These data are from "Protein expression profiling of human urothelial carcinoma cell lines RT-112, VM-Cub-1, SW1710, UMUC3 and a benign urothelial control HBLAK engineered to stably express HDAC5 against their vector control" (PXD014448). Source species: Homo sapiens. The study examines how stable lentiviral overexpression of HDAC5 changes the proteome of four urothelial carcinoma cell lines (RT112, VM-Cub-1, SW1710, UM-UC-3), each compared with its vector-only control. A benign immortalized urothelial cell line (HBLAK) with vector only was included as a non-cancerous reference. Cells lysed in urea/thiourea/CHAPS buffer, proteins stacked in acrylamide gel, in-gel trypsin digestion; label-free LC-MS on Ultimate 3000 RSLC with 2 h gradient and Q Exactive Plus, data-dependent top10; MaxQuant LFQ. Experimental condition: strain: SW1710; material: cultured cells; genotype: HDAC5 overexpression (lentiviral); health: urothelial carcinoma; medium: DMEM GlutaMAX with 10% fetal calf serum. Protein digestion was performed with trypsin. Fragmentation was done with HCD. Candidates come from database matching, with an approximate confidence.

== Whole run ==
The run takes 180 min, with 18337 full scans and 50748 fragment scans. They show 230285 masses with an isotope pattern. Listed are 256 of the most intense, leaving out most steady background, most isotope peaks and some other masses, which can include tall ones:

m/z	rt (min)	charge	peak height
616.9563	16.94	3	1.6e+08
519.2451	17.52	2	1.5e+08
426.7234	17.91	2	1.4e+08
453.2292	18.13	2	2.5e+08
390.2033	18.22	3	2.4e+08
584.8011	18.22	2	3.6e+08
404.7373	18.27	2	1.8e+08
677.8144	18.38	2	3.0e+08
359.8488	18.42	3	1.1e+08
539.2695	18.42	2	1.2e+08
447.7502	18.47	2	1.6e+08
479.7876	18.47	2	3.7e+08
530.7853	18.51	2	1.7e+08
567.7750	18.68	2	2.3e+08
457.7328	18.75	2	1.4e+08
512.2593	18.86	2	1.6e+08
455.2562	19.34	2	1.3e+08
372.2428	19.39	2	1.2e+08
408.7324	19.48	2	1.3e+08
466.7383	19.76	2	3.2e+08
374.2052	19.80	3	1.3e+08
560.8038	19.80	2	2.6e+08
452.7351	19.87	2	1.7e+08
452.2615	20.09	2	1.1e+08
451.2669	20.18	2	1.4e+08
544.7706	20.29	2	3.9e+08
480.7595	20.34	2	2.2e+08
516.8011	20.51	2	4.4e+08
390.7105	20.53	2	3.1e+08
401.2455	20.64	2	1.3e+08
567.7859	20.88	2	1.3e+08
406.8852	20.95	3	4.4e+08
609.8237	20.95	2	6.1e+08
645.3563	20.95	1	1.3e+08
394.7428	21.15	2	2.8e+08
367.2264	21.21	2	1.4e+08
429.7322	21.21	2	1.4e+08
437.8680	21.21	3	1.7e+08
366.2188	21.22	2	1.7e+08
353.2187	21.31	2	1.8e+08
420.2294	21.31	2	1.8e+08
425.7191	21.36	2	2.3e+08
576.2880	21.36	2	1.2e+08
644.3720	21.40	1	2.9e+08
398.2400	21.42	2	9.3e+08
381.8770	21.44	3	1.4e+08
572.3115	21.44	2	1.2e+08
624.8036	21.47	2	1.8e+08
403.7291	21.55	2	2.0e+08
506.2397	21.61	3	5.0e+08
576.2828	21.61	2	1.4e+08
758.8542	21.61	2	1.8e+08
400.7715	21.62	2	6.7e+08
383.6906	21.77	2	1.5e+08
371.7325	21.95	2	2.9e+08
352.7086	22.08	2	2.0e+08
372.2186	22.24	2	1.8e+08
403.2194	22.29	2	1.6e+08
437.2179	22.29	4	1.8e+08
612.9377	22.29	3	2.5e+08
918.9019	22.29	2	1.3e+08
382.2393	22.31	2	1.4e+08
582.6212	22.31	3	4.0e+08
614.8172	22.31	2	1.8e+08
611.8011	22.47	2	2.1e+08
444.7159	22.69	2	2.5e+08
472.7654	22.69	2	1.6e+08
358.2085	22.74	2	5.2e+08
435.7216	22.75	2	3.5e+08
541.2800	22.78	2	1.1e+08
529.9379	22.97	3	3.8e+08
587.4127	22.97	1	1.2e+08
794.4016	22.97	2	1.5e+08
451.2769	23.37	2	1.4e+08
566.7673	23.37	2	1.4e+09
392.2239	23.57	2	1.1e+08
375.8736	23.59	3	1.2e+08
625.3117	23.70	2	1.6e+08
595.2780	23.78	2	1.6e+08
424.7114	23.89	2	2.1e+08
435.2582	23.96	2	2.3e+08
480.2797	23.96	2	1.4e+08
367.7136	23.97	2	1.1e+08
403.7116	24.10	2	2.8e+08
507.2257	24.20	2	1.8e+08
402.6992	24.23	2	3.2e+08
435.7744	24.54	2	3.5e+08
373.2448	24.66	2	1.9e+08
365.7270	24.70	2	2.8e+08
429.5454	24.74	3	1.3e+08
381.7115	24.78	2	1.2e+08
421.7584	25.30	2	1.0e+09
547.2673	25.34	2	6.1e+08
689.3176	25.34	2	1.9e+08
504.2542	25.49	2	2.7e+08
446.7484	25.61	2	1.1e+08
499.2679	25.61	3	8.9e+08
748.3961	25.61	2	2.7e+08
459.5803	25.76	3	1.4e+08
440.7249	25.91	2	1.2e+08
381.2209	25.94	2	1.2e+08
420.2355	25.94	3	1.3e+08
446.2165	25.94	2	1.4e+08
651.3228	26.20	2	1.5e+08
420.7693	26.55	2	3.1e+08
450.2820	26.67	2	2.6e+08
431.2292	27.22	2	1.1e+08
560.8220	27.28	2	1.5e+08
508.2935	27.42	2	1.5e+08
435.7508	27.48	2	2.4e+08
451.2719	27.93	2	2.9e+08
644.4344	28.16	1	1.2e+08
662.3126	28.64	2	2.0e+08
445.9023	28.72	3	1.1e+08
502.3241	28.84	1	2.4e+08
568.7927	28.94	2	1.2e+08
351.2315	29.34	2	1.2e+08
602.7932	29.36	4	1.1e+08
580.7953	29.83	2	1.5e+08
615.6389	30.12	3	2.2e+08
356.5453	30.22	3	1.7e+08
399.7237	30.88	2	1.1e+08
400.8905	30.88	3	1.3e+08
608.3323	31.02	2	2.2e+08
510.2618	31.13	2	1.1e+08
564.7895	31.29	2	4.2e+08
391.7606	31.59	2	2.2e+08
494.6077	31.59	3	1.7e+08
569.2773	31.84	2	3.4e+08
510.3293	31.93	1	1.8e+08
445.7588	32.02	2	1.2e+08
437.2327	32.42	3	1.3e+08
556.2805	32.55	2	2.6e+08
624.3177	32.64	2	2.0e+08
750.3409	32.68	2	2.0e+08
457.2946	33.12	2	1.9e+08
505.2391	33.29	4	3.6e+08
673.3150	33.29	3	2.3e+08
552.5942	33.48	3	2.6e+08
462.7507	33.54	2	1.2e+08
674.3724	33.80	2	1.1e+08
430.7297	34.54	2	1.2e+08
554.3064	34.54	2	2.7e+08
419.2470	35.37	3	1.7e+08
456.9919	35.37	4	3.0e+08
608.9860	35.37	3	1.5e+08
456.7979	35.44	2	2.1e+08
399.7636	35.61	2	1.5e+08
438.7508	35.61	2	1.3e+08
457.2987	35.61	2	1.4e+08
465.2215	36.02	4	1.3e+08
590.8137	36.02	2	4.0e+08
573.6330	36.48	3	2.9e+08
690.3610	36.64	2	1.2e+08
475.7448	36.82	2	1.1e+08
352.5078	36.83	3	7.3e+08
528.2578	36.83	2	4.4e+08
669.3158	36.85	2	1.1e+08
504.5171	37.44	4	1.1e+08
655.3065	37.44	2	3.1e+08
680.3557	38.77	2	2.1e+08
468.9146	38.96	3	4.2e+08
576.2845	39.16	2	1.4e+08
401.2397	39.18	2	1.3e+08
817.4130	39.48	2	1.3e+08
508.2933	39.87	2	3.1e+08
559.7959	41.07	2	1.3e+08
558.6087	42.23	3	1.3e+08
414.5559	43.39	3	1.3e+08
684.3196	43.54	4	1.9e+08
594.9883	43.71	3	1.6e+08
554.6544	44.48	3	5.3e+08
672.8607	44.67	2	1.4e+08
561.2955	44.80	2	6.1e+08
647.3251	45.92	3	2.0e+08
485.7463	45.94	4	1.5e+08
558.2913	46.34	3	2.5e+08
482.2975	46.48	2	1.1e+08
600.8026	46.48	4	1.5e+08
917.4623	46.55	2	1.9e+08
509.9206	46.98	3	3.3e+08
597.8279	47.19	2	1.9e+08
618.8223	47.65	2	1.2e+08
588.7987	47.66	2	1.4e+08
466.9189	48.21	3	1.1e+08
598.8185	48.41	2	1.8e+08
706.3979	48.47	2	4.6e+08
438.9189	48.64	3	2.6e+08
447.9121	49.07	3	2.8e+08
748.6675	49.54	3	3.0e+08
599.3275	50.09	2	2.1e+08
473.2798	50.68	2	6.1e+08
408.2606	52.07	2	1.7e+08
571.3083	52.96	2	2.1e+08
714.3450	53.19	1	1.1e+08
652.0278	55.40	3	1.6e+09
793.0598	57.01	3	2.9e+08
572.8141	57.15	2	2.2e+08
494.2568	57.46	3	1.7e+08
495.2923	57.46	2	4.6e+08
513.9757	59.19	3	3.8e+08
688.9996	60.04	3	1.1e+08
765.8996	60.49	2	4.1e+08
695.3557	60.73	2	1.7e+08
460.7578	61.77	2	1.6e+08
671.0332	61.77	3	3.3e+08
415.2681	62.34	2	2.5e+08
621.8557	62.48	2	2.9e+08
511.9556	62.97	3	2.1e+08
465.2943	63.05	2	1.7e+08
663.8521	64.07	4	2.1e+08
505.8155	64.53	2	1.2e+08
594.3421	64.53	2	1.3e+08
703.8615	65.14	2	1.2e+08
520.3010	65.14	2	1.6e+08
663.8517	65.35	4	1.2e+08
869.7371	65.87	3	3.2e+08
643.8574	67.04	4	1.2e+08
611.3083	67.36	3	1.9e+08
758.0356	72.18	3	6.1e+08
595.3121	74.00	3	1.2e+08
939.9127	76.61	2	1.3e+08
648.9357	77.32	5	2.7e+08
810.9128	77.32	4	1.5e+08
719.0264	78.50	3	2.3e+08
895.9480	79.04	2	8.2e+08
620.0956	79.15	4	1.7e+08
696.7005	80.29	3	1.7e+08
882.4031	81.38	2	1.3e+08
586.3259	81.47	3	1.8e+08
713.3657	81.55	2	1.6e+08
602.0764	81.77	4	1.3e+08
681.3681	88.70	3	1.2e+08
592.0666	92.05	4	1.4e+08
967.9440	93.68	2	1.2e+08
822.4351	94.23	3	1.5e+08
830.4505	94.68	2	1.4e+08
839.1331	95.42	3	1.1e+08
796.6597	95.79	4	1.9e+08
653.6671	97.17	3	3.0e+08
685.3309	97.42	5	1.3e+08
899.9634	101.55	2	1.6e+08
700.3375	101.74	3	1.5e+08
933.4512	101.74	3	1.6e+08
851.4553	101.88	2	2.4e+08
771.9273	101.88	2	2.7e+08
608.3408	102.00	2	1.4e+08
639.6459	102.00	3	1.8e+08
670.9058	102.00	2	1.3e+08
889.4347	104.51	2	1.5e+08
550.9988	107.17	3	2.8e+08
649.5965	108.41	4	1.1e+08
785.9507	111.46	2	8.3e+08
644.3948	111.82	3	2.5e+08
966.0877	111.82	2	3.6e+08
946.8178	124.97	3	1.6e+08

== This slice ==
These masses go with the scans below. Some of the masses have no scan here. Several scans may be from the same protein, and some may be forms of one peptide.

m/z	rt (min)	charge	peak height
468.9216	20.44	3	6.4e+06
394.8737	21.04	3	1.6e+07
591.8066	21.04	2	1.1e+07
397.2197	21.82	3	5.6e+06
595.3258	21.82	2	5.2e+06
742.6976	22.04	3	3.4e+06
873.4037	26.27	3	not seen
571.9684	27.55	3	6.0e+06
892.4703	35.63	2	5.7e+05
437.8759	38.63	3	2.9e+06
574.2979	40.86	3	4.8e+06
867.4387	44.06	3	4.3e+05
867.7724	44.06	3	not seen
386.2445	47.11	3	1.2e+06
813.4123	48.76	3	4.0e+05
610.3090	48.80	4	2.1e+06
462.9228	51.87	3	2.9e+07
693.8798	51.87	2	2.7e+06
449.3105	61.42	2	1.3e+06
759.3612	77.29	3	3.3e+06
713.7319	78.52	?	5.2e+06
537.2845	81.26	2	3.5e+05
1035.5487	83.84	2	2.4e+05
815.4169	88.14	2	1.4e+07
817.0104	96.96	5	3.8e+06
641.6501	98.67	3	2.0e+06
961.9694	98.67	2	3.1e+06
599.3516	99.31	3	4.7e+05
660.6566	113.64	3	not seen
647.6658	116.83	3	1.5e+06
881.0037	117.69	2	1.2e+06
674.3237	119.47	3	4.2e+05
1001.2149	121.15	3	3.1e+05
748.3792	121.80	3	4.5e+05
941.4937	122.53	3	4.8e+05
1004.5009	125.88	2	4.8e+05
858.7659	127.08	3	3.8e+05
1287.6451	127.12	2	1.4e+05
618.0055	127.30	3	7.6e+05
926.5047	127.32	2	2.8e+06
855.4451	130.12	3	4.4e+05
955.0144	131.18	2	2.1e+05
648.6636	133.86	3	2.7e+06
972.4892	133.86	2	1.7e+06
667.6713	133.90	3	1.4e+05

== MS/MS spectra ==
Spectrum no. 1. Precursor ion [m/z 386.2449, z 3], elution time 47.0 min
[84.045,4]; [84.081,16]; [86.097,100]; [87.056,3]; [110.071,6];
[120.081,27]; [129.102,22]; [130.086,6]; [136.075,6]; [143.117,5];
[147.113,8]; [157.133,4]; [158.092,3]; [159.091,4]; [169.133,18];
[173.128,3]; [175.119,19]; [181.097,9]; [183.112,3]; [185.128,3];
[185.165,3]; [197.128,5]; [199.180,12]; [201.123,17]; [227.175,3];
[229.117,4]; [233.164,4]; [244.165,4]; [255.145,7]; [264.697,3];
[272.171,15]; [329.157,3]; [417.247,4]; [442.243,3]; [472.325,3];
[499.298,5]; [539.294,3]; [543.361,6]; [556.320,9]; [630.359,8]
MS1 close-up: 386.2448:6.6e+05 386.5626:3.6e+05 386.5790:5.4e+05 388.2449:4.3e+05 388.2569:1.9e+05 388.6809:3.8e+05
Best match: VKLFIGNLPR
Estimated confidence: high
Identified fragments: {"immonium K-17": 84.081, "immonium L/I": 86.097, "immonium N": 87.056, "immonium F": 120.081, "y1-17": 158.092, "y1": 175.119, "y2-17": 255.145, "y2": 272.171, "y4": 499.298, "y5-17": 539.294, "y5": 556.320}

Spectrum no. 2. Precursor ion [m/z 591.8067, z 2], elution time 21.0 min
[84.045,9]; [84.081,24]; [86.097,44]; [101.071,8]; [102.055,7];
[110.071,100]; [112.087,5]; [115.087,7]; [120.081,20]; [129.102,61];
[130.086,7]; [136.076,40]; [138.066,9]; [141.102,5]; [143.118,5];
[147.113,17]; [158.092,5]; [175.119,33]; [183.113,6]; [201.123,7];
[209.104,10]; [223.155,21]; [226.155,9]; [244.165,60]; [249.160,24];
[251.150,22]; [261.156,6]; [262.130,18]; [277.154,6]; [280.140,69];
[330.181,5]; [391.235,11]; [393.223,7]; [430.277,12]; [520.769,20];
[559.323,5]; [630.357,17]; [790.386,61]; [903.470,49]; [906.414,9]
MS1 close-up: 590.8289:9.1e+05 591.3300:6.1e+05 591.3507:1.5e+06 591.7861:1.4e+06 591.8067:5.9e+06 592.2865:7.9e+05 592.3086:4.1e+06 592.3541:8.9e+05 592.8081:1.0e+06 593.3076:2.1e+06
Best match: AAHLC(cam)AEAALR
Estimated confidence: very high
Identified fragments: {"immonium E-18": 84.045, "immonium L/I": 86.097, "immonium E": 102.055, "immonium H": 110.071, "immonium R-17": 112.087, "a2": 115.087, "y1-17": 158.092, "y1": 175.119, "AH internal": 209.104, "HL-28 internal": 223.155, "HL internal": 251.150, "b3-18": 262.130, "b3": 280.140, "b4": 393.223, "y4": 430.277, "y9(2+)": 520.769, "y5": 559.323, "y6": 630.357, "y7": 790.386, "y8": 903.470}

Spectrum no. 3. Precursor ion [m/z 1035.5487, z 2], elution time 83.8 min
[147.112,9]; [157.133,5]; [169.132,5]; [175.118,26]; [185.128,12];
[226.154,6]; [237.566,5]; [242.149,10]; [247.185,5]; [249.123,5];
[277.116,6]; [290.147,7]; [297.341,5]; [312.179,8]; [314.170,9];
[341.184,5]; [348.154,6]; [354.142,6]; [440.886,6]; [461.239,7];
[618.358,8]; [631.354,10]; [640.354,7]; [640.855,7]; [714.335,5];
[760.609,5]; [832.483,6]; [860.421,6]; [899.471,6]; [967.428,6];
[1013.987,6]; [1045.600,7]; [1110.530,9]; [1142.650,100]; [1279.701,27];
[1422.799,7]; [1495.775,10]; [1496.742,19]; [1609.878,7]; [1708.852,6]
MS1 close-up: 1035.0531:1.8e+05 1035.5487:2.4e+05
Best match: LAEFLSEHPNVTLTISAAR selected as M+1
Estimated confidence: moderate
Identified fragments: {"a2": 157.133, "y1": 175.118, "b2": 185.128, "EF-28 internal": 249.123, "EF internal": 277.116, "b3": 314.170, "AEF internal": 348.154, "SEH internal": 354.142, "b4": 461.239, "y6": 618.358, "y12-18(2+)": 631.354, "y12(2+)": 640.354, "y12(2+)+i": 640.855, "y8": 832.483, "y10": 1045.600, "y11": 1142.650, "y12": 1279.701, "y14": 1495.775}

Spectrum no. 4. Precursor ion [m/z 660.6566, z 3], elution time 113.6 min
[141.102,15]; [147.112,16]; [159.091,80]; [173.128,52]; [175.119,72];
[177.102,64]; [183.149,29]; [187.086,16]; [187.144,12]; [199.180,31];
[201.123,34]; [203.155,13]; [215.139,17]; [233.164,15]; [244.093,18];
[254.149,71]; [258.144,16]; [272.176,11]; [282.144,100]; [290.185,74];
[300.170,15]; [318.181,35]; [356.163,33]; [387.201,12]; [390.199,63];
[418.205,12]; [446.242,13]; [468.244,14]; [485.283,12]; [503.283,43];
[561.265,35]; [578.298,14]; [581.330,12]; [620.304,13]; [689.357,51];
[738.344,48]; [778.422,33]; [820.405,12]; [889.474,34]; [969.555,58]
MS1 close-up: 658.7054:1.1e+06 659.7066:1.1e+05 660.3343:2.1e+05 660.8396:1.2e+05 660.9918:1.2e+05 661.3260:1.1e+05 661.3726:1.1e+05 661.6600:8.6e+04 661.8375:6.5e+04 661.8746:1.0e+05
Best match: (cam)-FLQDC(cam)QELSLWINEK
Estimated confidence: moderate
Identified fragments: {"y1": 147.112, "immonium W": 159.091, "LS-28 internal": 173.128, "a1": 177.102, "y3-17(2+)": 187.086, "LS internal": 201.123, "QD internal": 244.093, "y2-18": 258.144, "a2": 290.185, "b2-18": 300.170, "b2": 318.181, "SLW internal": 387.201, "y3": 390.199, "b3": 446.242, "y4": 503.283, "b4": 561.265, "y5": 689.357, "y7": 889.474}

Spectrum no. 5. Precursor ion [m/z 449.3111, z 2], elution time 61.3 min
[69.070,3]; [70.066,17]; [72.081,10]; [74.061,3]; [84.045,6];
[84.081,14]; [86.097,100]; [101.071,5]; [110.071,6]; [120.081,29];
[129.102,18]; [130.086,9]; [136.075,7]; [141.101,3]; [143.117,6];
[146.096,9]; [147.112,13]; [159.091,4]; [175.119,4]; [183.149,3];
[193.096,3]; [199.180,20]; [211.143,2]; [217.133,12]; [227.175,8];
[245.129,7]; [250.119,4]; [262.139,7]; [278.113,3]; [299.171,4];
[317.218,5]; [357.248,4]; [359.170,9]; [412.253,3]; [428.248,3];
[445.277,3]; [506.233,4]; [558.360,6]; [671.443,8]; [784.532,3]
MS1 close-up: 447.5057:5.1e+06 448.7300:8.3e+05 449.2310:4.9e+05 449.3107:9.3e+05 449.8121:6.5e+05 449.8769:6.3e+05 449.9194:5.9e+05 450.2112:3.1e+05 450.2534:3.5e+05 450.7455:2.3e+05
Best match: ILILQGLK
Estimated confidence: very high
Identified fragments: {"immonium Q-17": 84.045, "immonium K-17": 84.081, "immonium L/I": 86.097, "immonium Q": 101.071, "y1-18": 129.102, "y1-17": 130.086, "y1": 147.112, "a2": 199.180, "b2": 227.175, "LQG internal": 299.171, "y3": 317.218, "ILQG internal": 412.253, "y4-17": 428.248, "y4": 445.277, "y5": 558.360, "y6": 671.443, "y7": 784.532}

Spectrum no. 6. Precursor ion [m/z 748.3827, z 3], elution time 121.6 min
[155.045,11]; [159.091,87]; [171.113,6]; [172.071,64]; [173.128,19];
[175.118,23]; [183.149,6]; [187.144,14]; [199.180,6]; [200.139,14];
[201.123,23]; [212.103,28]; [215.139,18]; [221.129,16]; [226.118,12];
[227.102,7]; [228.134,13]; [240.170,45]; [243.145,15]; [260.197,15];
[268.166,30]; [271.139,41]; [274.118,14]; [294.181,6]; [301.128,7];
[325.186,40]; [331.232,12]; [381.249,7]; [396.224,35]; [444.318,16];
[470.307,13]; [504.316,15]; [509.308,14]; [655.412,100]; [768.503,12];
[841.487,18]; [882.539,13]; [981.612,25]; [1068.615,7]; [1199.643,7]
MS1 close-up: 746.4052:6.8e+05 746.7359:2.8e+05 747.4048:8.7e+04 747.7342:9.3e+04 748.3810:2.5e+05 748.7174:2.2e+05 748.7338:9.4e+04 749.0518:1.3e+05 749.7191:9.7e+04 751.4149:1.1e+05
Best match: GNVVDWQNDFWNIPNLALK
Estimated confidence: very high
Identified fragments: {"b2-17": 155.045, "immonium W": 159.091, "b2": 172.071, "NI-28 internal": 200.139, "PN internal": 212.103, "NI internal": 228.134, "a3": 243.145, "y2": 260.197, "b3": 271.139, "WN internal": 301.128, "NIP internal": 325.186, "y3": 331.232, "PNLA internal": 396.224, "y4": 444.318, "PNLAL internal": 509.308, "y6": 655.412, "y7": 768.503, "y8": 882.539, "y9": 1068.615}

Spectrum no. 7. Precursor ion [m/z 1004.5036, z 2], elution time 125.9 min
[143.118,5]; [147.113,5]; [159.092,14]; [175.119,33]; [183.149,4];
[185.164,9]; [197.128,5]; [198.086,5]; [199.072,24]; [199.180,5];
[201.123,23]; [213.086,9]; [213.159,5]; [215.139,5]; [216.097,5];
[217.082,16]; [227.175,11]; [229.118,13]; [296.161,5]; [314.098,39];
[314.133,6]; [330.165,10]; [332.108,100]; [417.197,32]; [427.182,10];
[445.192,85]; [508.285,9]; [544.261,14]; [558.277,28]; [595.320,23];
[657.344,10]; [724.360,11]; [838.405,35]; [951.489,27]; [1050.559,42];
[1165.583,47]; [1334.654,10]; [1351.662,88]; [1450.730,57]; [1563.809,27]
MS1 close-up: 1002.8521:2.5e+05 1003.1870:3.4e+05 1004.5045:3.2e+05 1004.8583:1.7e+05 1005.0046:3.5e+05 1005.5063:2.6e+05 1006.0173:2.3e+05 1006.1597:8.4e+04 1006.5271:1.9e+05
Best match: DTDIIVWDVINESGLYR
Estimated confidence: very high
Identified fragments: {"immonium W": 159.092, "y1": 175.119, "IV-28 internal": 185.164, "b2-18": 199.072, "II-28 internal": 199.180, "DI-28 internal": 201.123, "IV internal": 213.159, "b2": 217.082, "II internal": 227.175, "DI internal": 229.118, "b3-18": 314.098, "TDI internal": 330.165, "b3": 332.108, "a4": 417.197, "b4-18": 427.182, "b4": 445.192, "y4": 508.285, "b5": 558.277, "y5": 595.320, "b6": 657.344, "y6": 724.360, "y7": 838.405, "y8": 951.489, "y9": 1050.559, "y10": 1165.583, "y11": 1351.662, "y12": 1450.730, "y13": 1563.809}

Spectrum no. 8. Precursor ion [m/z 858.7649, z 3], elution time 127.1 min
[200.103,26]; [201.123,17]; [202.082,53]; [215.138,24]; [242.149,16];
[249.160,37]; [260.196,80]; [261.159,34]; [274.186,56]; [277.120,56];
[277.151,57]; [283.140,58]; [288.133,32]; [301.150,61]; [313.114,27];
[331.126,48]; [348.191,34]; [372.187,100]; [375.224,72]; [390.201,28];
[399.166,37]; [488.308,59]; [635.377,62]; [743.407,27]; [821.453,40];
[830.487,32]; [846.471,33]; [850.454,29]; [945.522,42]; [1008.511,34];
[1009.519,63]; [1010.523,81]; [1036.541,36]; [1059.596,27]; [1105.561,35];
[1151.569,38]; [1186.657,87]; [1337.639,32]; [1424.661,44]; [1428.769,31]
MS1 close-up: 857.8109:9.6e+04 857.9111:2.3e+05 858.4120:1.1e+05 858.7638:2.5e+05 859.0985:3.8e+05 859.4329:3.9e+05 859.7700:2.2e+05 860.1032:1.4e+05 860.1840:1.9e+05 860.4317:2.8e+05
Best match: ATQAIYLFELSGEDGGTWFLDLK
Estimated confidence: very high
Identified fragments: {"y2": 260.196, "b3-18": 283.140, "b3": 301.150, "DGGT internal": 331.126, "AIY internal": 348.191, "b4": 372.187, "y3": 375.224, "LFE internal": 390.201, "y4": 488.308, "y5": 635.377, "b7-18": 743.407, "y6": 821.453, "y9": 1036.541, "y10": 1151.569, "y12": 1337.639, "y13": 1424.661}

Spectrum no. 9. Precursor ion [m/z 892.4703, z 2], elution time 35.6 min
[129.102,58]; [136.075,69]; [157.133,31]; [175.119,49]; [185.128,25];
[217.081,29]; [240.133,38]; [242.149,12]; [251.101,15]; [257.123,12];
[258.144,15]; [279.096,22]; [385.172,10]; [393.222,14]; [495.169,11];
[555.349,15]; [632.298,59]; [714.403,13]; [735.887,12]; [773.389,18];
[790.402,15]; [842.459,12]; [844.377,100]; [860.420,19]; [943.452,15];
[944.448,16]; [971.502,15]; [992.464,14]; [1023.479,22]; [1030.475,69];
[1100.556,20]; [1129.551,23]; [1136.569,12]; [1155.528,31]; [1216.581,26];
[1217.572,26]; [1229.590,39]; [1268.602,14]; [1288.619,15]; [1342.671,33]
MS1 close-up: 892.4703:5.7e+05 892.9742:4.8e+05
Best match: AIEKLEEEQHALFAR
Estimated confidence: very high
Identified fragments: {"a2": 157.133, "y1": 175.119, "b2": 185.128, "y3": 393.222, "b5": 555.349, "y6": 714.403, "y12(2+)": 735.887, "y7": 842.459, "y8": 971.502, "y9": 1100.556, "y10": 1229.590, "y11": 1342.671}

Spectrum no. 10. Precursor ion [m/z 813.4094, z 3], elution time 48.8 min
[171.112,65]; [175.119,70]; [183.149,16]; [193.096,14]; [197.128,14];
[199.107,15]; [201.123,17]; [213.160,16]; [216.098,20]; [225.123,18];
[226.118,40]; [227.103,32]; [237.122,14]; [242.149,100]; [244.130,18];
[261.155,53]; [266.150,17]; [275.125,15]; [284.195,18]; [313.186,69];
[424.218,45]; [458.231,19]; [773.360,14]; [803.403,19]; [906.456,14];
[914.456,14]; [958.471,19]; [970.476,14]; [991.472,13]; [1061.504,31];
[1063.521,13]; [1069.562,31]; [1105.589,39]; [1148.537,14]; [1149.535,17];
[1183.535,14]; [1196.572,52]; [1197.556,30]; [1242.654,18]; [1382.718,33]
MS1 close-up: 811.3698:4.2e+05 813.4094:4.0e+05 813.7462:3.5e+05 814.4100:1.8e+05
Best match: VALQAEKLDHHPEWFNVYNK
Estimated confidence: high
Identified fragments: {"b2": 171.112, "y2-17": 244.130, "y2": 261.155, "b3": 284.195, "ALQ internal": 313.186, "y3": 424.218, "PEWFNV internal": 773.360, "b16(2+)": 958.471, "y7": 970.476, "b10": 1105.589, "y9": 1196.572, "b11": 1242.654}

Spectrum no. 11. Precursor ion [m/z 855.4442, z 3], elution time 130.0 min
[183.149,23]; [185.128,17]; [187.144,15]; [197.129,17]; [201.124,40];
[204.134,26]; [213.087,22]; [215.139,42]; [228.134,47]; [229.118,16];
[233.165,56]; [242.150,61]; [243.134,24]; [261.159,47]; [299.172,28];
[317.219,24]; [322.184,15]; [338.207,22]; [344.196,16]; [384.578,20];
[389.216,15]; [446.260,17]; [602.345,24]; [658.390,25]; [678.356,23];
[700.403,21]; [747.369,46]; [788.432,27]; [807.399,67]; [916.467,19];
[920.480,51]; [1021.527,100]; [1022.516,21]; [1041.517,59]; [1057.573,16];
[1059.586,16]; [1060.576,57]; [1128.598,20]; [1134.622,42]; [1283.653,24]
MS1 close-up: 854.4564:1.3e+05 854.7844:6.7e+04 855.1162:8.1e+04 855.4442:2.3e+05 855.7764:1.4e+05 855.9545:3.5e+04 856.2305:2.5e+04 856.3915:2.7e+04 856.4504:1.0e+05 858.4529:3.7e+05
Best match: DALEGEKNIAIEFLTLENEIFR
Estimated confidence: high
Identified fragments: {"NIA internal": 299.172, "y2": 322.184, "y5": 678.356, "y6": 807.399, "y7": 920.480, "y8": 1021.527, "b10": 1041.517, "y9": 1134.622, "b12": 1283.653}

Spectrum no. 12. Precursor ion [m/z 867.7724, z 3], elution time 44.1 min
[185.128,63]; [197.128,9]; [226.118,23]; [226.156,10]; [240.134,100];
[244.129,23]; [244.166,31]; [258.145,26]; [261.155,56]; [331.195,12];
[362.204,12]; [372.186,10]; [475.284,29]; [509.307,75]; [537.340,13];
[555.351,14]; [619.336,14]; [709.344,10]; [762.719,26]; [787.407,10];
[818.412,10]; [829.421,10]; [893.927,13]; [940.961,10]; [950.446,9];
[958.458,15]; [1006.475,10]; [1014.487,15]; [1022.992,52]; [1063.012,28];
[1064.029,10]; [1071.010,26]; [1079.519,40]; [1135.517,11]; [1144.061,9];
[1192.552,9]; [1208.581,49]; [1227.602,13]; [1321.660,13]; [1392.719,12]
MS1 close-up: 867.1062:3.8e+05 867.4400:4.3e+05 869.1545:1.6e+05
Best match: AIEKLEEEQHALFARDEDLTNK selected as M+2
Estimated confidence: very high
Identified fragments: {"b2": 185.128, "EK-18 internal": 240.134, "y2-17": 244.129, "EK internal": 258.145, "y2": 261.155, "y3": 362.204, "y4": 475.284, "b5-18": 537.340, "b5": 555.351, "y19(3+)": 762.719, "y14(2+)": 829.421, "y15(2+)": 893.927, "b16(2+)": 940.961, "y16(2+)": 958.458, "y17-17(2+)": 1014.487, "y17(2+)": 1022.992, "b18(2+)": 1063.012, "y18-17(2+)": 1071.010, "y18(2+)": 1079.519, "y10": 1208.581, "y11": 1321.660, "y12": 1392.719}

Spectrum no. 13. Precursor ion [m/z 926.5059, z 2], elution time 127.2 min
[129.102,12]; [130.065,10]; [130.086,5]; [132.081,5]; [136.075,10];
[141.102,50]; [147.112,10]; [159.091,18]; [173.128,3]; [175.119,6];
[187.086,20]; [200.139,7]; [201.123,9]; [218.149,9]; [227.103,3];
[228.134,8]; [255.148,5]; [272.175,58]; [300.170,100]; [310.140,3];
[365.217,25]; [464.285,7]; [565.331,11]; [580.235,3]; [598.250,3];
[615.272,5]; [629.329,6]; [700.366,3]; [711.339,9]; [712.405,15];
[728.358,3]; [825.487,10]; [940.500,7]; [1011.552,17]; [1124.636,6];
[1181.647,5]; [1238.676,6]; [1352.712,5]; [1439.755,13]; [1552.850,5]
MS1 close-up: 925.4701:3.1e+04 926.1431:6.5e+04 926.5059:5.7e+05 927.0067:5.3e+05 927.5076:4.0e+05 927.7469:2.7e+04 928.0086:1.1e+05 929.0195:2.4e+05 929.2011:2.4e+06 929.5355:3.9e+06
Best match: LWISNGGLADIFTVFAK
Estimated confidence: very high
Identified fragments: {"y1-18": 129.102, "y1-17": 130.086, "y1": 147.112, "immonium W": 159.091, "y2-18": 200.139, "y2-17": 201.123, "y2": 218.149, "GGL internal": 228.134, "a2": 272.175, "b2": 300.170, "y3": 365.217, "y4": 464.285, "y5": 565.331, "b7-17": 711.339, "y6": 712.405, "b7": 728.358, "y7": 825.487, "y8": 940.500, "y9": 1011.552, "y10": 1124.636, "y11": 1181.647, "y12": 1238.676, "y13": 1352.712, "y14": 1439.755, "y15": 1552.850}

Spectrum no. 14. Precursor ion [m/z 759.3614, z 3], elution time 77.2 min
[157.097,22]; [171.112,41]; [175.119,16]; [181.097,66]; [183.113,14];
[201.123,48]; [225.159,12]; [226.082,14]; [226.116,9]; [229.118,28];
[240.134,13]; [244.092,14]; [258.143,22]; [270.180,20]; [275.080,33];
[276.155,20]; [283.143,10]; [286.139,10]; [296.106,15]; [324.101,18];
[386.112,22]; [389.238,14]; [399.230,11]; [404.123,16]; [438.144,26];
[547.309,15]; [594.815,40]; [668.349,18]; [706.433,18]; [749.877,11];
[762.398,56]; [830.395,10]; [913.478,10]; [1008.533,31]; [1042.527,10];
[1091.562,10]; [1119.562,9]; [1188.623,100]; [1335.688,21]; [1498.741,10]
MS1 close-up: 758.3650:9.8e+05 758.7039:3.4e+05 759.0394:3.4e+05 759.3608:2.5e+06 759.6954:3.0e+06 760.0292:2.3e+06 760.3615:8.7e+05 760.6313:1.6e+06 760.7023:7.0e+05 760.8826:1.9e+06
Best match: none found

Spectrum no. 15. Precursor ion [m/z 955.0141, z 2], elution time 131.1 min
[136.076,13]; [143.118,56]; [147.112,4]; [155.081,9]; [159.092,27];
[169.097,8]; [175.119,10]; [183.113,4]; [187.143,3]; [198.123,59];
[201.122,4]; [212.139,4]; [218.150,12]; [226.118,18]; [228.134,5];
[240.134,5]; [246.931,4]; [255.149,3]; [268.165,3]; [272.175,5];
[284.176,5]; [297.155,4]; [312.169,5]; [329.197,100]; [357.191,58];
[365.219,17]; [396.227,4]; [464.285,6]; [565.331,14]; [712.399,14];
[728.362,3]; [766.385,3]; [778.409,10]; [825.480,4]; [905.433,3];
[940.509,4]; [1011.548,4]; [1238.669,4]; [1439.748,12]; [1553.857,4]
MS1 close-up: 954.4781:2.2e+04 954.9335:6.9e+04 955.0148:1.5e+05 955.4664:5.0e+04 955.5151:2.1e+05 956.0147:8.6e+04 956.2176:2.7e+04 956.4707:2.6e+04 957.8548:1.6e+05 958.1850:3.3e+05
Against scan 13, this peptide measures about 57.02 Da heavier. The peaks in common include scan 13's y4, y5, y6, y7, y8, y9, y12 and y14. Moved by the same mass: scan 13's b2 to 357.191.
Best match: (cam)-LWISNGGLADIFTVFAK
Estimated confidence: moderate
Identified fragments: {"a1": 143.118, "y1": 147.112, "immonium W": 159.092, "y2-17": 201.122, "y2": 218.150, "GGL internal": 228.134, "a2": 329.197, "b2": 357.191, "y3": 365.219, "y4": 464.285, "y5": 565.331, "y6": 712.399, "b6": 728.362, "y7": 825.480, "y8": 940.509, "y9": 1011.548, "y12": 1238.669, "y14": 1439.748}

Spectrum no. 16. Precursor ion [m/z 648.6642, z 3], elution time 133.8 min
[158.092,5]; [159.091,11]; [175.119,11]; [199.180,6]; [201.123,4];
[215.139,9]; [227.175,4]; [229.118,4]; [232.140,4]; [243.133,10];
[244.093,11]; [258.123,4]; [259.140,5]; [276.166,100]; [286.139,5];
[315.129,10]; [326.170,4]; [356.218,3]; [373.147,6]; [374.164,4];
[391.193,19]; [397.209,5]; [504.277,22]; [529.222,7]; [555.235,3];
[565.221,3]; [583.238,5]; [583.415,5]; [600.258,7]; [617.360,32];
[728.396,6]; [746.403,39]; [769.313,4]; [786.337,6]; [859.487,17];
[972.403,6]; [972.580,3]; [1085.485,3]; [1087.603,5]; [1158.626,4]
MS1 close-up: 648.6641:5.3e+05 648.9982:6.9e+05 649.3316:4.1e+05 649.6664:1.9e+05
Best match: DGLNEAWADLLELIDTR
Estimated confidence: very high
Identified fragments: {"y1-17": 158.092, "immonium W": 159.091, "y1": 175.119, "LL-28 internal": 199.180, "DL-28 internal": 201.123, "LE-28 internal": 215.139, "LL internal": 227.175, "DL internal": 229.118, "LE internal": 243.133, "NE internal": 244.093, "AW internal": 258.123, "y2-17": 259.140, "y2": 276.166, "b3": 286.139, "NEA internal": 315.129, "LLE internal": 356.218, "WAD internal": 373.147, "y3-17": 374.164, "y3": 391.193, "y4": 504.277, "b5": 529.222, "b6-17": 583.238, "b6": 600.258, "y5": 617.360, "y6-18": 728.396, "y6": 746.403, "b7-17": 769.313, "b7": 786.337, "y7": 859.487, "b9": 972.403, "b10": 1085.485, "y9": 1087.603, "y10": 1158.626}

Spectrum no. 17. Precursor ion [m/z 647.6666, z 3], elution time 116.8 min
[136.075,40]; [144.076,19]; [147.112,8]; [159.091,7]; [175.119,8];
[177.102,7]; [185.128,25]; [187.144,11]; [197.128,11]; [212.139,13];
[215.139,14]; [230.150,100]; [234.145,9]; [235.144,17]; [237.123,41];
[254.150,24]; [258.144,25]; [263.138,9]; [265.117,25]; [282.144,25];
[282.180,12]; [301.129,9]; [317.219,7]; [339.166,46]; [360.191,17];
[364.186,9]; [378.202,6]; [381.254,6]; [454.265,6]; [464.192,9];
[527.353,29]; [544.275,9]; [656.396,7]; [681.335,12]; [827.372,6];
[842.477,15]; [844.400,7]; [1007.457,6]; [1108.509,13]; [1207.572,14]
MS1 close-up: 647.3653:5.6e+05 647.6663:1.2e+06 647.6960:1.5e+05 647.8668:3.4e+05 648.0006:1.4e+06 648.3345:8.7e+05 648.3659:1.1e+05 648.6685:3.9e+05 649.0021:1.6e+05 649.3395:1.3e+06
Best match: (cam)-SIITYVVTYYHYFSK
Estimated confidence: moderate
Identified fragments: {"immonium Y": 136.075, "y1": 147.112, "a2": 230.150, "y2": 234.145, "b2": 258.144, "ITY-18 internal": 360.191, "y3-17": 364.186, "ITY internal": 378.202, "b4-18": 454.265, "YYH internal": 464.192, "y4": 544.275, "y5": 681.335, "y6-17": 827.372, "y6": 844.400, "y7": 1007.457, "y8": 1108.509, "y9": 1207.572}

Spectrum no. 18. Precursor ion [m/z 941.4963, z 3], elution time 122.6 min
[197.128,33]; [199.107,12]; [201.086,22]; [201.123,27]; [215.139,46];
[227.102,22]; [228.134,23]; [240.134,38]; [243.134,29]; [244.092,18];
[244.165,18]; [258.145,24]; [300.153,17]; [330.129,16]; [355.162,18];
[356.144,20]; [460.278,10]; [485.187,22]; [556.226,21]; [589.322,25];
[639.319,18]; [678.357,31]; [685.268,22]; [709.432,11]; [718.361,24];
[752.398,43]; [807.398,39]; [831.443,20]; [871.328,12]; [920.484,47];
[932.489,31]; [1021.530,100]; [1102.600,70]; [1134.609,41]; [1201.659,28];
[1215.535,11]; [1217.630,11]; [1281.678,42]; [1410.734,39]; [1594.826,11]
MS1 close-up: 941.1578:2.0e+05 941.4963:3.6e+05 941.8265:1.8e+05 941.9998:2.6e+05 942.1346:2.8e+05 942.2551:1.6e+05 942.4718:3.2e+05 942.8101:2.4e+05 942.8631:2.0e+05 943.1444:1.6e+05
Best match: EKDALEGEKNIAIEFLTLENEIFR selected as M+1
Estimated confidence: high
Identified fragments: {"LT-18 internal": 197.128, "LT internal": 215.139, "NI internal": 228.134, "b2-18": 240.134, "LE internal": 243.134, "EN internal": 244.092, "b2": 258.145, "DAL internal": 300.153, "b3-18": 355.162, "b3-17": 356.144, "y5": 678.357, "y6": 807.398, "y7": 920.484, "y8": 1021.530, "y9": 1134.609, "y10": 1281.678, "y11": 1410.734, "y13": 1594.826}

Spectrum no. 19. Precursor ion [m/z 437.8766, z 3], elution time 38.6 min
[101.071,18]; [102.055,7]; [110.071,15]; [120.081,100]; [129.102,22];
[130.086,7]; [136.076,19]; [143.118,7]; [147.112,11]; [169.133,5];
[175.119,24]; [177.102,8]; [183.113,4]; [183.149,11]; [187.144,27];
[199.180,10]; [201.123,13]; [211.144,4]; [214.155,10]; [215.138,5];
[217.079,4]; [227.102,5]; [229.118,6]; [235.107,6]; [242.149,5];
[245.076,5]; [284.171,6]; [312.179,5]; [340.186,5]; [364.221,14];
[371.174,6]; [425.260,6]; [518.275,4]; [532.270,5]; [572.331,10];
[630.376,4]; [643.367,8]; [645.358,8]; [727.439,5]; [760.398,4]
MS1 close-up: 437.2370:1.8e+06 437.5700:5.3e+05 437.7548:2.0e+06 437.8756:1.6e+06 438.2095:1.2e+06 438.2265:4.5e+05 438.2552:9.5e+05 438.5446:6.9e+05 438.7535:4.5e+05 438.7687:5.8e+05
Best match: FDENYAFLHR
Estimated confidence: very high
Identified fragments: {"immonium E": 102.055, "immonium H": 110.071, "immonium F": 120.081, "immonium Y": 136.076, "y1": 175.119, "a2": 235.107, "DE internal": 245.076, "y2": 312.179, "y3": 425.260, "y4": 572.331, "y5": 643.367}

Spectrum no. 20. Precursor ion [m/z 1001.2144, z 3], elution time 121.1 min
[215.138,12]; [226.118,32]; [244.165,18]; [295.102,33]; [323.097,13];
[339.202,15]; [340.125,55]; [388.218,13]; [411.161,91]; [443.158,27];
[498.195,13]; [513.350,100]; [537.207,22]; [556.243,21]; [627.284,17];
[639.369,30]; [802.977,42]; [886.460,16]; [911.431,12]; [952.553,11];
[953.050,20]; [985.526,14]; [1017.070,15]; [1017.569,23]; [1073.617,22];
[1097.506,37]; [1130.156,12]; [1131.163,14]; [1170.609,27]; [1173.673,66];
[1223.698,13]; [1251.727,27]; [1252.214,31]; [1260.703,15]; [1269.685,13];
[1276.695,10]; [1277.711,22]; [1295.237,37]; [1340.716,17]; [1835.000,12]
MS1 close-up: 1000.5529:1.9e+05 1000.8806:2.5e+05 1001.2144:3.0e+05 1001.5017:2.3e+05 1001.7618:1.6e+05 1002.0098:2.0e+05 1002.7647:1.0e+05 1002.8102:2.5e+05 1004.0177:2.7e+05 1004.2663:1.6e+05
Best match: unknown

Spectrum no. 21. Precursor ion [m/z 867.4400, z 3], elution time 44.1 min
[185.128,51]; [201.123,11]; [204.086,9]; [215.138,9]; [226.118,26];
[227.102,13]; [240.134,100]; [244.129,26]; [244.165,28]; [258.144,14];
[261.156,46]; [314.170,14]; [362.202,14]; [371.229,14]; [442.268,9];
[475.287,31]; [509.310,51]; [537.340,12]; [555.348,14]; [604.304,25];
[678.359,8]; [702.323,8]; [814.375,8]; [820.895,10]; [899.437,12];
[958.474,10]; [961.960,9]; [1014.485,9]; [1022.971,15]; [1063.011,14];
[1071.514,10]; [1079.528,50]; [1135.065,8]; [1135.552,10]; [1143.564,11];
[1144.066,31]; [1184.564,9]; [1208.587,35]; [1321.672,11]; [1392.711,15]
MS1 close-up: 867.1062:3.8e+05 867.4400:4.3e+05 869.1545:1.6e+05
Best match: AIEKLEEEQHALFARDEDLTNK selected as M+1
Estimated confidence: very high
Identified fragments: {"b2": 185.128, "LT internal": 215.138, "EK-18 internal": 240.134, "y2-17": 244.129, "EK internal": 258.144, "y2": 261.156, "b3": 314.170, "y3": 362.202, "IEK internal": 371.229, "b4": 442.268, "y4": 475.287, "b5-18": 537.340, "b5": 555.348, "b10(2+)": 604.304, "y6-17": 702.323, "y14-17(2+)": 820.895, "y17(2+)": 1022.971, "b18(2+)": 1063.011, "y18(2+)": 1079.528, "y19-17(2+)": 1135.065, "y19(2+)": 1143.564, "y19(2+)+i": 1144.066, "y10": 1208.587, "y11": 1321.672, "y12": 1392.711}

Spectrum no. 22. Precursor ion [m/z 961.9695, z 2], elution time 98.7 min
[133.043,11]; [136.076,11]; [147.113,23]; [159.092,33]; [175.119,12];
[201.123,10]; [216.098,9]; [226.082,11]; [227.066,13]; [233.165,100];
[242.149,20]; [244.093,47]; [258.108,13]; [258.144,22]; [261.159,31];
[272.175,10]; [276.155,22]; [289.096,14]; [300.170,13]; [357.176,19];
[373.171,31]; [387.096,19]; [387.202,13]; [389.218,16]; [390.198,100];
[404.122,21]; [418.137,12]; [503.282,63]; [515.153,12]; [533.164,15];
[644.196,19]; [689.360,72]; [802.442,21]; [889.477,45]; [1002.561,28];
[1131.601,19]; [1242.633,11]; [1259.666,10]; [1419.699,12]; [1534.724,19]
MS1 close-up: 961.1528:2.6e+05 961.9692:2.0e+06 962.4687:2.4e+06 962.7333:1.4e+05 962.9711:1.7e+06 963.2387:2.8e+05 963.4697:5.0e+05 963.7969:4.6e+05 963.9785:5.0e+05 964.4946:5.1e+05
Best match: FLQDC(cam)QELSLWINEK
Estimated confidence: very high
Identified fragments: {"immonium C(cam)": 133.043, "y1": 147.113, "immonium W": 159.092, "LS internal": 201.123, "QD-28 internal": 216.098, "a2": 233.165, "LQ internal": 242.149, "QD internal": 244.093, "QE internal": 258.108, "y2-18": 258.144, "b2": 261.159, "LW-28 internal": 272.175, "y2": 276.155, "C(cam)Q internal": 289.096, "LW internal": 300.170, "LQD internal": 357.176, "y3-17": 373.171, "SLW internal": 387.202, "b3": 389.218, "y3": 390.198, "QDC(cam) internal": 404.122, "C(cam)QE internal": 418.137, "y4": 503.282, "DC(cam)QE internal": 533.164, "y5": 689.360, "y6": 802.442, "y7": 889.477, "y8": 1002.561, "y9": 1131.601, "y10-17": 1242.633, "y10": 1259.666, "y11": 1419.699, "y12": 1534.724}

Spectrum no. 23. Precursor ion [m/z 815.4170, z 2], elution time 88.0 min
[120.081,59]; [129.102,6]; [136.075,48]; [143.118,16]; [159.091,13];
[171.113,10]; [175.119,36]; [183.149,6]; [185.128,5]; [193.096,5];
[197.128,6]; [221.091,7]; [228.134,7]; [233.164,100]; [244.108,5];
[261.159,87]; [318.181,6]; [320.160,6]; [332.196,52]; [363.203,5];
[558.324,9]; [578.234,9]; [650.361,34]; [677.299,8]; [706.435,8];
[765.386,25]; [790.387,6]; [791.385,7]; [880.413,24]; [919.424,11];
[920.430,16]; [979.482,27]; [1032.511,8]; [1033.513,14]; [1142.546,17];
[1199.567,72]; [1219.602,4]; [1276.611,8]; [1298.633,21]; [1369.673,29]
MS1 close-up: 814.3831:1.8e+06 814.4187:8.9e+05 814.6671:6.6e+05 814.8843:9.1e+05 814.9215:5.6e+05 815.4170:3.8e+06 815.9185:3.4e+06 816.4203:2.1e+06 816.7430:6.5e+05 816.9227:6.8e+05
Best match: FIAVGYVDDTQFVR
Estimated confidence: very high
Identified fragments: {"immonium F": 120.081, "immonium Y": 136.075, "AV-28 internal": 143.118, "AV internal": 171.113, "y1": 175.119, "IA internal": 185.128, "GY-28 internal": 193.096, "GY internal": 221.091, "AVG internal": 228.134, "a2": 233.164, "b2": 261.159, "VGY internal": 320.160, "b3": 332.196, "y5": 650.361, "y6": 765.386, "y7": 880.413, "y8": 979.482, "y9": 1142.546, "y10": 1199.567, "y11": 1298.633, "y12": 1369.673}

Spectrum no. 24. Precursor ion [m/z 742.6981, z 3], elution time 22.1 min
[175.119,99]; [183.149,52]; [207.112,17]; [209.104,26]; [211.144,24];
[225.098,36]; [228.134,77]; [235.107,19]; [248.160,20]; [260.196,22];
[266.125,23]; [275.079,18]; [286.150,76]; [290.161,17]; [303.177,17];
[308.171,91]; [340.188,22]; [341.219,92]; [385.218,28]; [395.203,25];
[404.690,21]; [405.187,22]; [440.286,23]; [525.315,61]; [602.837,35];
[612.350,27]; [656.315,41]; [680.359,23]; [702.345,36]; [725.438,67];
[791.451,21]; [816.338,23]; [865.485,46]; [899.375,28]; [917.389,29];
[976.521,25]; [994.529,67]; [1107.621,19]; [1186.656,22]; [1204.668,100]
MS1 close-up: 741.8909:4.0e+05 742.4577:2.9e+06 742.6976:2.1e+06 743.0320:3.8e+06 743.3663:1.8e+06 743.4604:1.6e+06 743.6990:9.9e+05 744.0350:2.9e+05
Best match: not identified

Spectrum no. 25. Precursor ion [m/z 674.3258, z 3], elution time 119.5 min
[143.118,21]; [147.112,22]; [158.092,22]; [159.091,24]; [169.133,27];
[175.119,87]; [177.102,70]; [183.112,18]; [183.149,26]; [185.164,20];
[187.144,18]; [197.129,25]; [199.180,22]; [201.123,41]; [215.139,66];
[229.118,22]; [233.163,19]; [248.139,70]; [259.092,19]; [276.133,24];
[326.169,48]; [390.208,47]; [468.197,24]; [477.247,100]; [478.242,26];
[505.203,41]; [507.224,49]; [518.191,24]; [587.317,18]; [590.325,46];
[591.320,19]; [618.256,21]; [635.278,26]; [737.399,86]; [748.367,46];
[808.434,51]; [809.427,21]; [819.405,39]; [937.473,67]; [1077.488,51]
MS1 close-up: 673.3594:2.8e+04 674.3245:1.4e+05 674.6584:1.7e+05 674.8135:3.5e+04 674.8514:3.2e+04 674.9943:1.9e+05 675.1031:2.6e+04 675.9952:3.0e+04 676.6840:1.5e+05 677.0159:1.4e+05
Best match: (cam)-FAGGDYTTTIEAFISASGR
Estimated confidence: moderate
Identified fragments: {"y1-17": 158.092, "y1": 175.119, "a1": 177.102, "IS-18 internal": 183.112, "TI-28 internal": 187.144, "TI-18 internal": 197.129, "IS internal": 201.123, "TI internal": 215.139, "a2": 248.139, "b2": 276.133, "y4": 390.208, "y5": 477.247, "b5": 505.203, "y6": 590.325, "y7": 737.399, "y8": 808.434, "y9": 937.473}

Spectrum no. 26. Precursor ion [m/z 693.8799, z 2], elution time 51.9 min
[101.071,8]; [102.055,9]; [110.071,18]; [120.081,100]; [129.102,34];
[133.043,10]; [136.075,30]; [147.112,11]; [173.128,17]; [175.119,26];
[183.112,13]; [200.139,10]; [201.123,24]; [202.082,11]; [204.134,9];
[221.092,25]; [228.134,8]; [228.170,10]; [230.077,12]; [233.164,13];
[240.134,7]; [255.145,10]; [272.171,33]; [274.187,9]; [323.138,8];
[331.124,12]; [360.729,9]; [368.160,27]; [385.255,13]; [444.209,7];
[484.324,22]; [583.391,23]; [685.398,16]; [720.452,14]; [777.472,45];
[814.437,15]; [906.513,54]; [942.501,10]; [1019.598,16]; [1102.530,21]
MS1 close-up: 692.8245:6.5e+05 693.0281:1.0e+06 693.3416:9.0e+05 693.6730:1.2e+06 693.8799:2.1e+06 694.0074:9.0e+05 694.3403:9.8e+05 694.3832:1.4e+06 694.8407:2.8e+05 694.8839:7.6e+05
Best match: YGFIEGHVVIPR
Estimated confidence: very high
Identified fragments: {"immonium E": 102.055, "immonium H": 110.071, "immonium F": 120.081, "immonium Y": 136.075, "y1": 175.119, "b2": 221.092, "y2-17": 255.145, "y2": 272.171, "y6(2+)": 360.729, "b3": 368.160, "y3": 385.255, "y4": 484.324, "y5": 583.391, "y6": 720.452, "y7": 777.472, "y8": 906.513, "y9": 1019.598}

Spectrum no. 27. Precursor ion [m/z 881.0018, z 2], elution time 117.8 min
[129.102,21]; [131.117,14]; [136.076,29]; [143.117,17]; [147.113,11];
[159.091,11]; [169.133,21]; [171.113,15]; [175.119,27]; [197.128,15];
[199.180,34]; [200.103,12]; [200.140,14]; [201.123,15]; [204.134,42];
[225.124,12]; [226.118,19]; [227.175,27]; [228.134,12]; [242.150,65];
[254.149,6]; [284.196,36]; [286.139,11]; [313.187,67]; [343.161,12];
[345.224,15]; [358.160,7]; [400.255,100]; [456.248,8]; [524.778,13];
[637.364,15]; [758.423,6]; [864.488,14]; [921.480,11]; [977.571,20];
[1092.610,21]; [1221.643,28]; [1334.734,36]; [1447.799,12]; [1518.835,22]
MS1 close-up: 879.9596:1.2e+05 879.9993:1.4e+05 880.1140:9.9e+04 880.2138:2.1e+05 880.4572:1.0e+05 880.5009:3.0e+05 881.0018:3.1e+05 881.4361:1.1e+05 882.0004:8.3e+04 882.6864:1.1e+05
Best match: no confident match

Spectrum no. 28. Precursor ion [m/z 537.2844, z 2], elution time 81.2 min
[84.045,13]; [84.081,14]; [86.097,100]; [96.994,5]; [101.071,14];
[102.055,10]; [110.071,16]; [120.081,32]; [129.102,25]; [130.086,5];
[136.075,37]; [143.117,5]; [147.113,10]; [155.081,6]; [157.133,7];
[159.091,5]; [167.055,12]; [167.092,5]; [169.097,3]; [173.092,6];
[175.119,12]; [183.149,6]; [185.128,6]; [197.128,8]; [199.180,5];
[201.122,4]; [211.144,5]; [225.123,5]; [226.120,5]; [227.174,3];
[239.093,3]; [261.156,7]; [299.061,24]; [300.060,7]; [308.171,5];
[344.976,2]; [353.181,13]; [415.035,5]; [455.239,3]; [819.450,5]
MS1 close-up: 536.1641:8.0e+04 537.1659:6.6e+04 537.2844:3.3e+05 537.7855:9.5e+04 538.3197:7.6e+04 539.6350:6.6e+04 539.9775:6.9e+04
Best match: (pyro)-QLQAIEFNK
Estimated confidence: very high
Identified fragments: {"a1": 84.045, "immonium K-17": 84.081, "immonium L/I": 86.097, "immonium Q": 101.071, "immonium E": 102.055, "immonium F": 120.081, "y1-18": 129.102, "y1-17": 130.086, "y1": 147.113, "AI-28 internal": 157.133, "AI internal": 185.128, "a2": 197.128, "b2": 225.123, "y2": 261.156, "b3": 353.181}

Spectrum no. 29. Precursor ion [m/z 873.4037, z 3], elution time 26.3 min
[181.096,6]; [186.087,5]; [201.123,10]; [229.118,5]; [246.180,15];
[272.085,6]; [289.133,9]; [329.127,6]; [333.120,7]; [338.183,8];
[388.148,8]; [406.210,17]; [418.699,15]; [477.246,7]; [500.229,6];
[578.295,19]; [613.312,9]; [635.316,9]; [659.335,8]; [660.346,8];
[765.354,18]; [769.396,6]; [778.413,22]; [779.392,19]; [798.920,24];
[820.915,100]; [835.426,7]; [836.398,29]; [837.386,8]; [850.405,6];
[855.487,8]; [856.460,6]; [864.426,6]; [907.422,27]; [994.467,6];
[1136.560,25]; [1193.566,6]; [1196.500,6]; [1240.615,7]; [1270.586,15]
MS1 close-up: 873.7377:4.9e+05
Best match: (carb)-KGGSYTQAASSDSAQGSDVSLTAC(cam)KV
Estimated confidence: very low
Identified fragments: {"y2": 246.180, "TAC(cam) internal": 333.120, "QGSD internal": 388.148, "y3": 406.210, "b8(2+)": 418.699, "y4": 477.246, "y5": 578.295, "y13-18(2+)": 659.335, "b7": 765.354, "y7": 778.413, "b8": 836.398, "b9": 907.422, "b10": 994.467, "y11": 1136.560, "b12": 1196.500}

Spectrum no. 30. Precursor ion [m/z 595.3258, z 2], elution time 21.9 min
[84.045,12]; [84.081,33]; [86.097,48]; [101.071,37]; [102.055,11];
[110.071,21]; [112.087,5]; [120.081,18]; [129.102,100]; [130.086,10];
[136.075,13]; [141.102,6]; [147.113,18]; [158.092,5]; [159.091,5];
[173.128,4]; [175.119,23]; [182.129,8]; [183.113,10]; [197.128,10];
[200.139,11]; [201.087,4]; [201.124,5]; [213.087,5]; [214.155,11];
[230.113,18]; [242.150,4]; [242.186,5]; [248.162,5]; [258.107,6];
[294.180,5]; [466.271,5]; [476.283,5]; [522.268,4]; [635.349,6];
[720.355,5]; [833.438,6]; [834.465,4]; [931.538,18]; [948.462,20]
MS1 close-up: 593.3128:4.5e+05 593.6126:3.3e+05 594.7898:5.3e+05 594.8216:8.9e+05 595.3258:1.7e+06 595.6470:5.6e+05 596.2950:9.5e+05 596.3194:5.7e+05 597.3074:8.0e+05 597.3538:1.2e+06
Best match: LKDLEDSTLR
Estimated confidence: very high
Identified fragments: {"immonium E-18": 84.045, "immonium K-17": 84.081, "immonium L/I": 86.097, "immonium E": 102.055, "immonium R-17": 112.087, "y1-17": 158.092, "y1": 175.119, "b2": 242.186, "y4": 476.283, "y6": 720.355, "y7": 833.438, "y8": 948.462}

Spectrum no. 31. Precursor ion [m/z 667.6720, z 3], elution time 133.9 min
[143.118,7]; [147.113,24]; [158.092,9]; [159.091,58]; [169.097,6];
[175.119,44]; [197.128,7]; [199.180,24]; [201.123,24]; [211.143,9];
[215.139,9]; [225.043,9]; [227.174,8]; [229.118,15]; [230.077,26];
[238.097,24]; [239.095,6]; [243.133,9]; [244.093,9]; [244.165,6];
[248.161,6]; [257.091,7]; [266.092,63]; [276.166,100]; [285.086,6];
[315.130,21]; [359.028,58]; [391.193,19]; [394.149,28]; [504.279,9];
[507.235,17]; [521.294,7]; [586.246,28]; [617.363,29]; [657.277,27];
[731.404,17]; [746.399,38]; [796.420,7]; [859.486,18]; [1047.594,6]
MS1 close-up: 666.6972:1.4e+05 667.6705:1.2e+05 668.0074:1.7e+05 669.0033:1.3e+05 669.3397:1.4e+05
Relative to scan 16, the neutral mass is about 57.02 Da heavier. Recurring here: scan 16's y1, y2, y3, y4, y5, y6 and y7. Shifted by that mass: that scan's b5 to 586.246, b6 to 657.277.
Best match: (cam)-DGLNEAWADLLELIDTR
Estimated confidence: moderate
Identified fragments: {"y1-17": 158.092, "immonium W": 159.091, "y1": 175.119, "LL-28 internal": 199.180, "DL-28 internal": 201.123, "LE-28 internal": 215.139, "LL internal": 227.174, "DL internal": 229.118, "b2": 230.077, "LE internal": 243.133, "NE internal": 244.093, "y2": 276.166, "NEA internal": 315.130, "y3": 391.193, "y4": 504.279, "b5": 586.246, "y5": 617.363, "b6": 657.277, "y6": 746.399, "y7": 859.486}

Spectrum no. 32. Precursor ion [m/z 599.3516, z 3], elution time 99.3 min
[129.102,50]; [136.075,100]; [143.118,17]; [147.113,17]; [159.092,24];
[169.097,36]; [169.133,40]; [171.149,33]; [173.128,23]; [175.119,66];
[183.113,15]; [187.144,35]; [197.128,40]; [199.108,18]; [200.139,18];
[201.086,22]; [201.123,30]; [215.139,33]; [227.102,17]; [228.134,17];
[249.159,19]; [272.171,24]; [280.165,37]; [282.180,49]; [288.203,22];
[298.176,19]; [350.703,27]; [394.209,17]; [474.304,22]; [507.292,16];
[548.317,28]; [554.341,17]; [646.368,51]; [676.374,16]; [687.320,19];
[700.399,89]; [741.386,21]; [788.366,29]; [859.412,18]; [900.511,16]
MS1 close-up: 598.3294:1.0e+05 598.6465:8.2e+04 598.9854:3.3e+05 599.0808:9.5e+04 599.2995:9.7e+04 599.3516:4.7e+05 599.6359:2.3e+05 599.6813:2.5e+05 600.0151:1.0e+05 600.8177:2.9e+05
Best match: (cam)-RQVLLSAAEAAEVILR
Estimated confidence: very low
Identified fragments: {"y1": 175.119, "y2": 288.203, "b4": 554.341, "y8": 900.511}

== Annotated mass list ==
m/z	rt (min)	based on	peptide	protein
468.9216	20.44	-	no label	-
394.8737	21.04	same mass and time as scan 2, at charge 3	AAHLC(cam)AEAALR	PA2G4
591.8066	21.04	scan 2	AAHLC(cam)AEAALR	PA2G4
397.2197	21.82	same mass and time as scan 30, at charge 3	LKDLEDSTLR	IKBIP
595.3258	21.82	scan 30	LKDLEDSTLR	IKBIP
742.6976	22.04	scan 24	no label	-
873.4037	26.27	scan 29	(carb)-KGGSYTQAASSDSAQGSDVSLTAC(cam)KV (only a guess)	HLA-A, if the peptide is right
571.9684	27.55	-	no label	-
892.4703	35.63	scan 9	AIEKLEEEQHALFAR	IKBIP
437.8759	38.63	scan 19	FDENYAFLHR	APOBEC3B
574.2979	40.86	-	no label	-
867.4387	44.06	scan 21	AIEKLEEEQHALFARDEDLTNK selected as M+1	IKBIP
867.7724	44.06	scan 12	AIEKLEEEQHALFARDEDLTNK selected as M+2	IKBIP
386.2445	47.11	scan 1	VKLFIGNLPR	RBM4 (or a close relative)
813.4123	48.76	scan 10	VALQAEKLDHHPEWFNVYNK	PCBD1
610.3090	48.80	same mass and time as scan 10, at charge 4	VALQAEKLDHHPEWFNVYNK	PCBD1
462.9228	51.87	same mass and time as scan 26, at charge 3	YGFIEGHVVIPR	CD44
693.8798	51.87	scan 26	YGFIEGHVVIPR	CD44
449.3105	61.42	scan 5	ILILQGLK	WDR3
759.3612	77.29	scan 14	no label	-
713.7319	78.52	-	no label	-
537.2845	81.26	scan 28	(pyro)-QLQAIEFNK	SRP72
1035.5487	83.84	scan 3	LAEFLSEHPNVTLTISAAR selected as M+1 (uncertain)	APOBEC3B, if the peptide is right
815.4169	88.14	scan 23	FIAVGYVDDTQFVR	HLA-A
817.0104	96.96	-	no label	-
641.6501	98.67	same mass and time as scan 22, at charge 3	FLQDC(cam)QELSLWINEK	SPTBN1
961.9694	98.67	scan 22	FLQDC(cam)QELSLWINEK	SPTBN1
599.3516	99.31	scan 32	(cam)-RQVLLSAAEAAEVILR (only a guess)	CCT2, if the peptide is right
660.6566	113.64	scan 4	(cam)-FLQDC(cam)QELSLWINEK (uncertain)	SPTBN1, if the peptide is right
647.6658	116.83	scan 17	(cam)-SIITYVVTYYHYFSK (uncertain)	SPTBN1, if the peptide is right
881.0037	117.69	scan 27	no label	-
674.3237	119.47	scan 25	(cam)-FAGGDYTTTIEAFISASGR (uncertain)	EPRS1, if the peptide is right
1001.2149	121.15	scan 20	no label	-
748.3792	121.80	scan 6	GNVVDWQNDFWNIPNLALK	ADGRG6
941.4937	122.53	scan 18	EKDALEGEKNIAIEFLTLENEIFR selected as M+1	SMC4
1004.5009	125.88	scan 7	DTDIIVWDVINESGLYR	WDR3
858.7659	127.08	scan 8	ATQAIYLFELSGEDGGTWFLDLK	HSDL2
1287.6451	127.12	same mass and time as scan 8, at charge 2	ATQAIYLFELSGEDGGTWFLDLK	HSDL2
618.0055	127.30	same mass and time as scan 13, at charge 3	LWISNGGLADIFTVFAK	ACADVL
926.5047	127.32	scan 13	LWISNGGLADIFTVFAK	ACADVL
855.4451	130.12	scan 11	DALEGEKNIAIEFLTLENEIFR	SMC4
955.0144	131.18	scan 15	(cam)-LWISNGGLADIFTVFAK (uncertain)	ACADVL, if the peptide is right
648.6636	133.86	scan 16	DGLNEAWADLLELIDTR	SPTBN1
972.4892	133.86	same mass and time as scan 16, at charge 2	DGLNEAWADLLELIDTR	SPTBN1
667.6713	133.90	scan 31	(cam)-DGLNEAWADLLELIDTR (uncertain)	SPTBN1, if the peptide is right

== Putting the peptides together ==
- Scans 5 and 7: 2 peptides of WD repeat-containing protein 3 (WDR3, Q9UNX4). These scans cover residues 58-65 and 128-144 of its 943 residues.
- Scans 9, 12, 21 and 30: 3 peptides of Isoform 4 of Inhibitor of nuclear factor kappa-B kinase-interacting protein (IKBIP, Q70UQ0-4). These scans cover residues 202-211 and 237-258 of its 377 residues.
- Scans 11 and 18: 2 peptides of Structural maintenance of chromosomes protein 4 (SMC4, Q9NTJ3). These scans cover residues 294-317 of its 1288 residues.
- Scans 16 and 22: 2 peptides of Spectrin beta chain, non-erythrocytic 1 (SPTBN1, Q01082). These scans cover residues 1280-1294 and 1781-1797 of its 2364 residues. Scans 4, 17 and 31 may belong here too.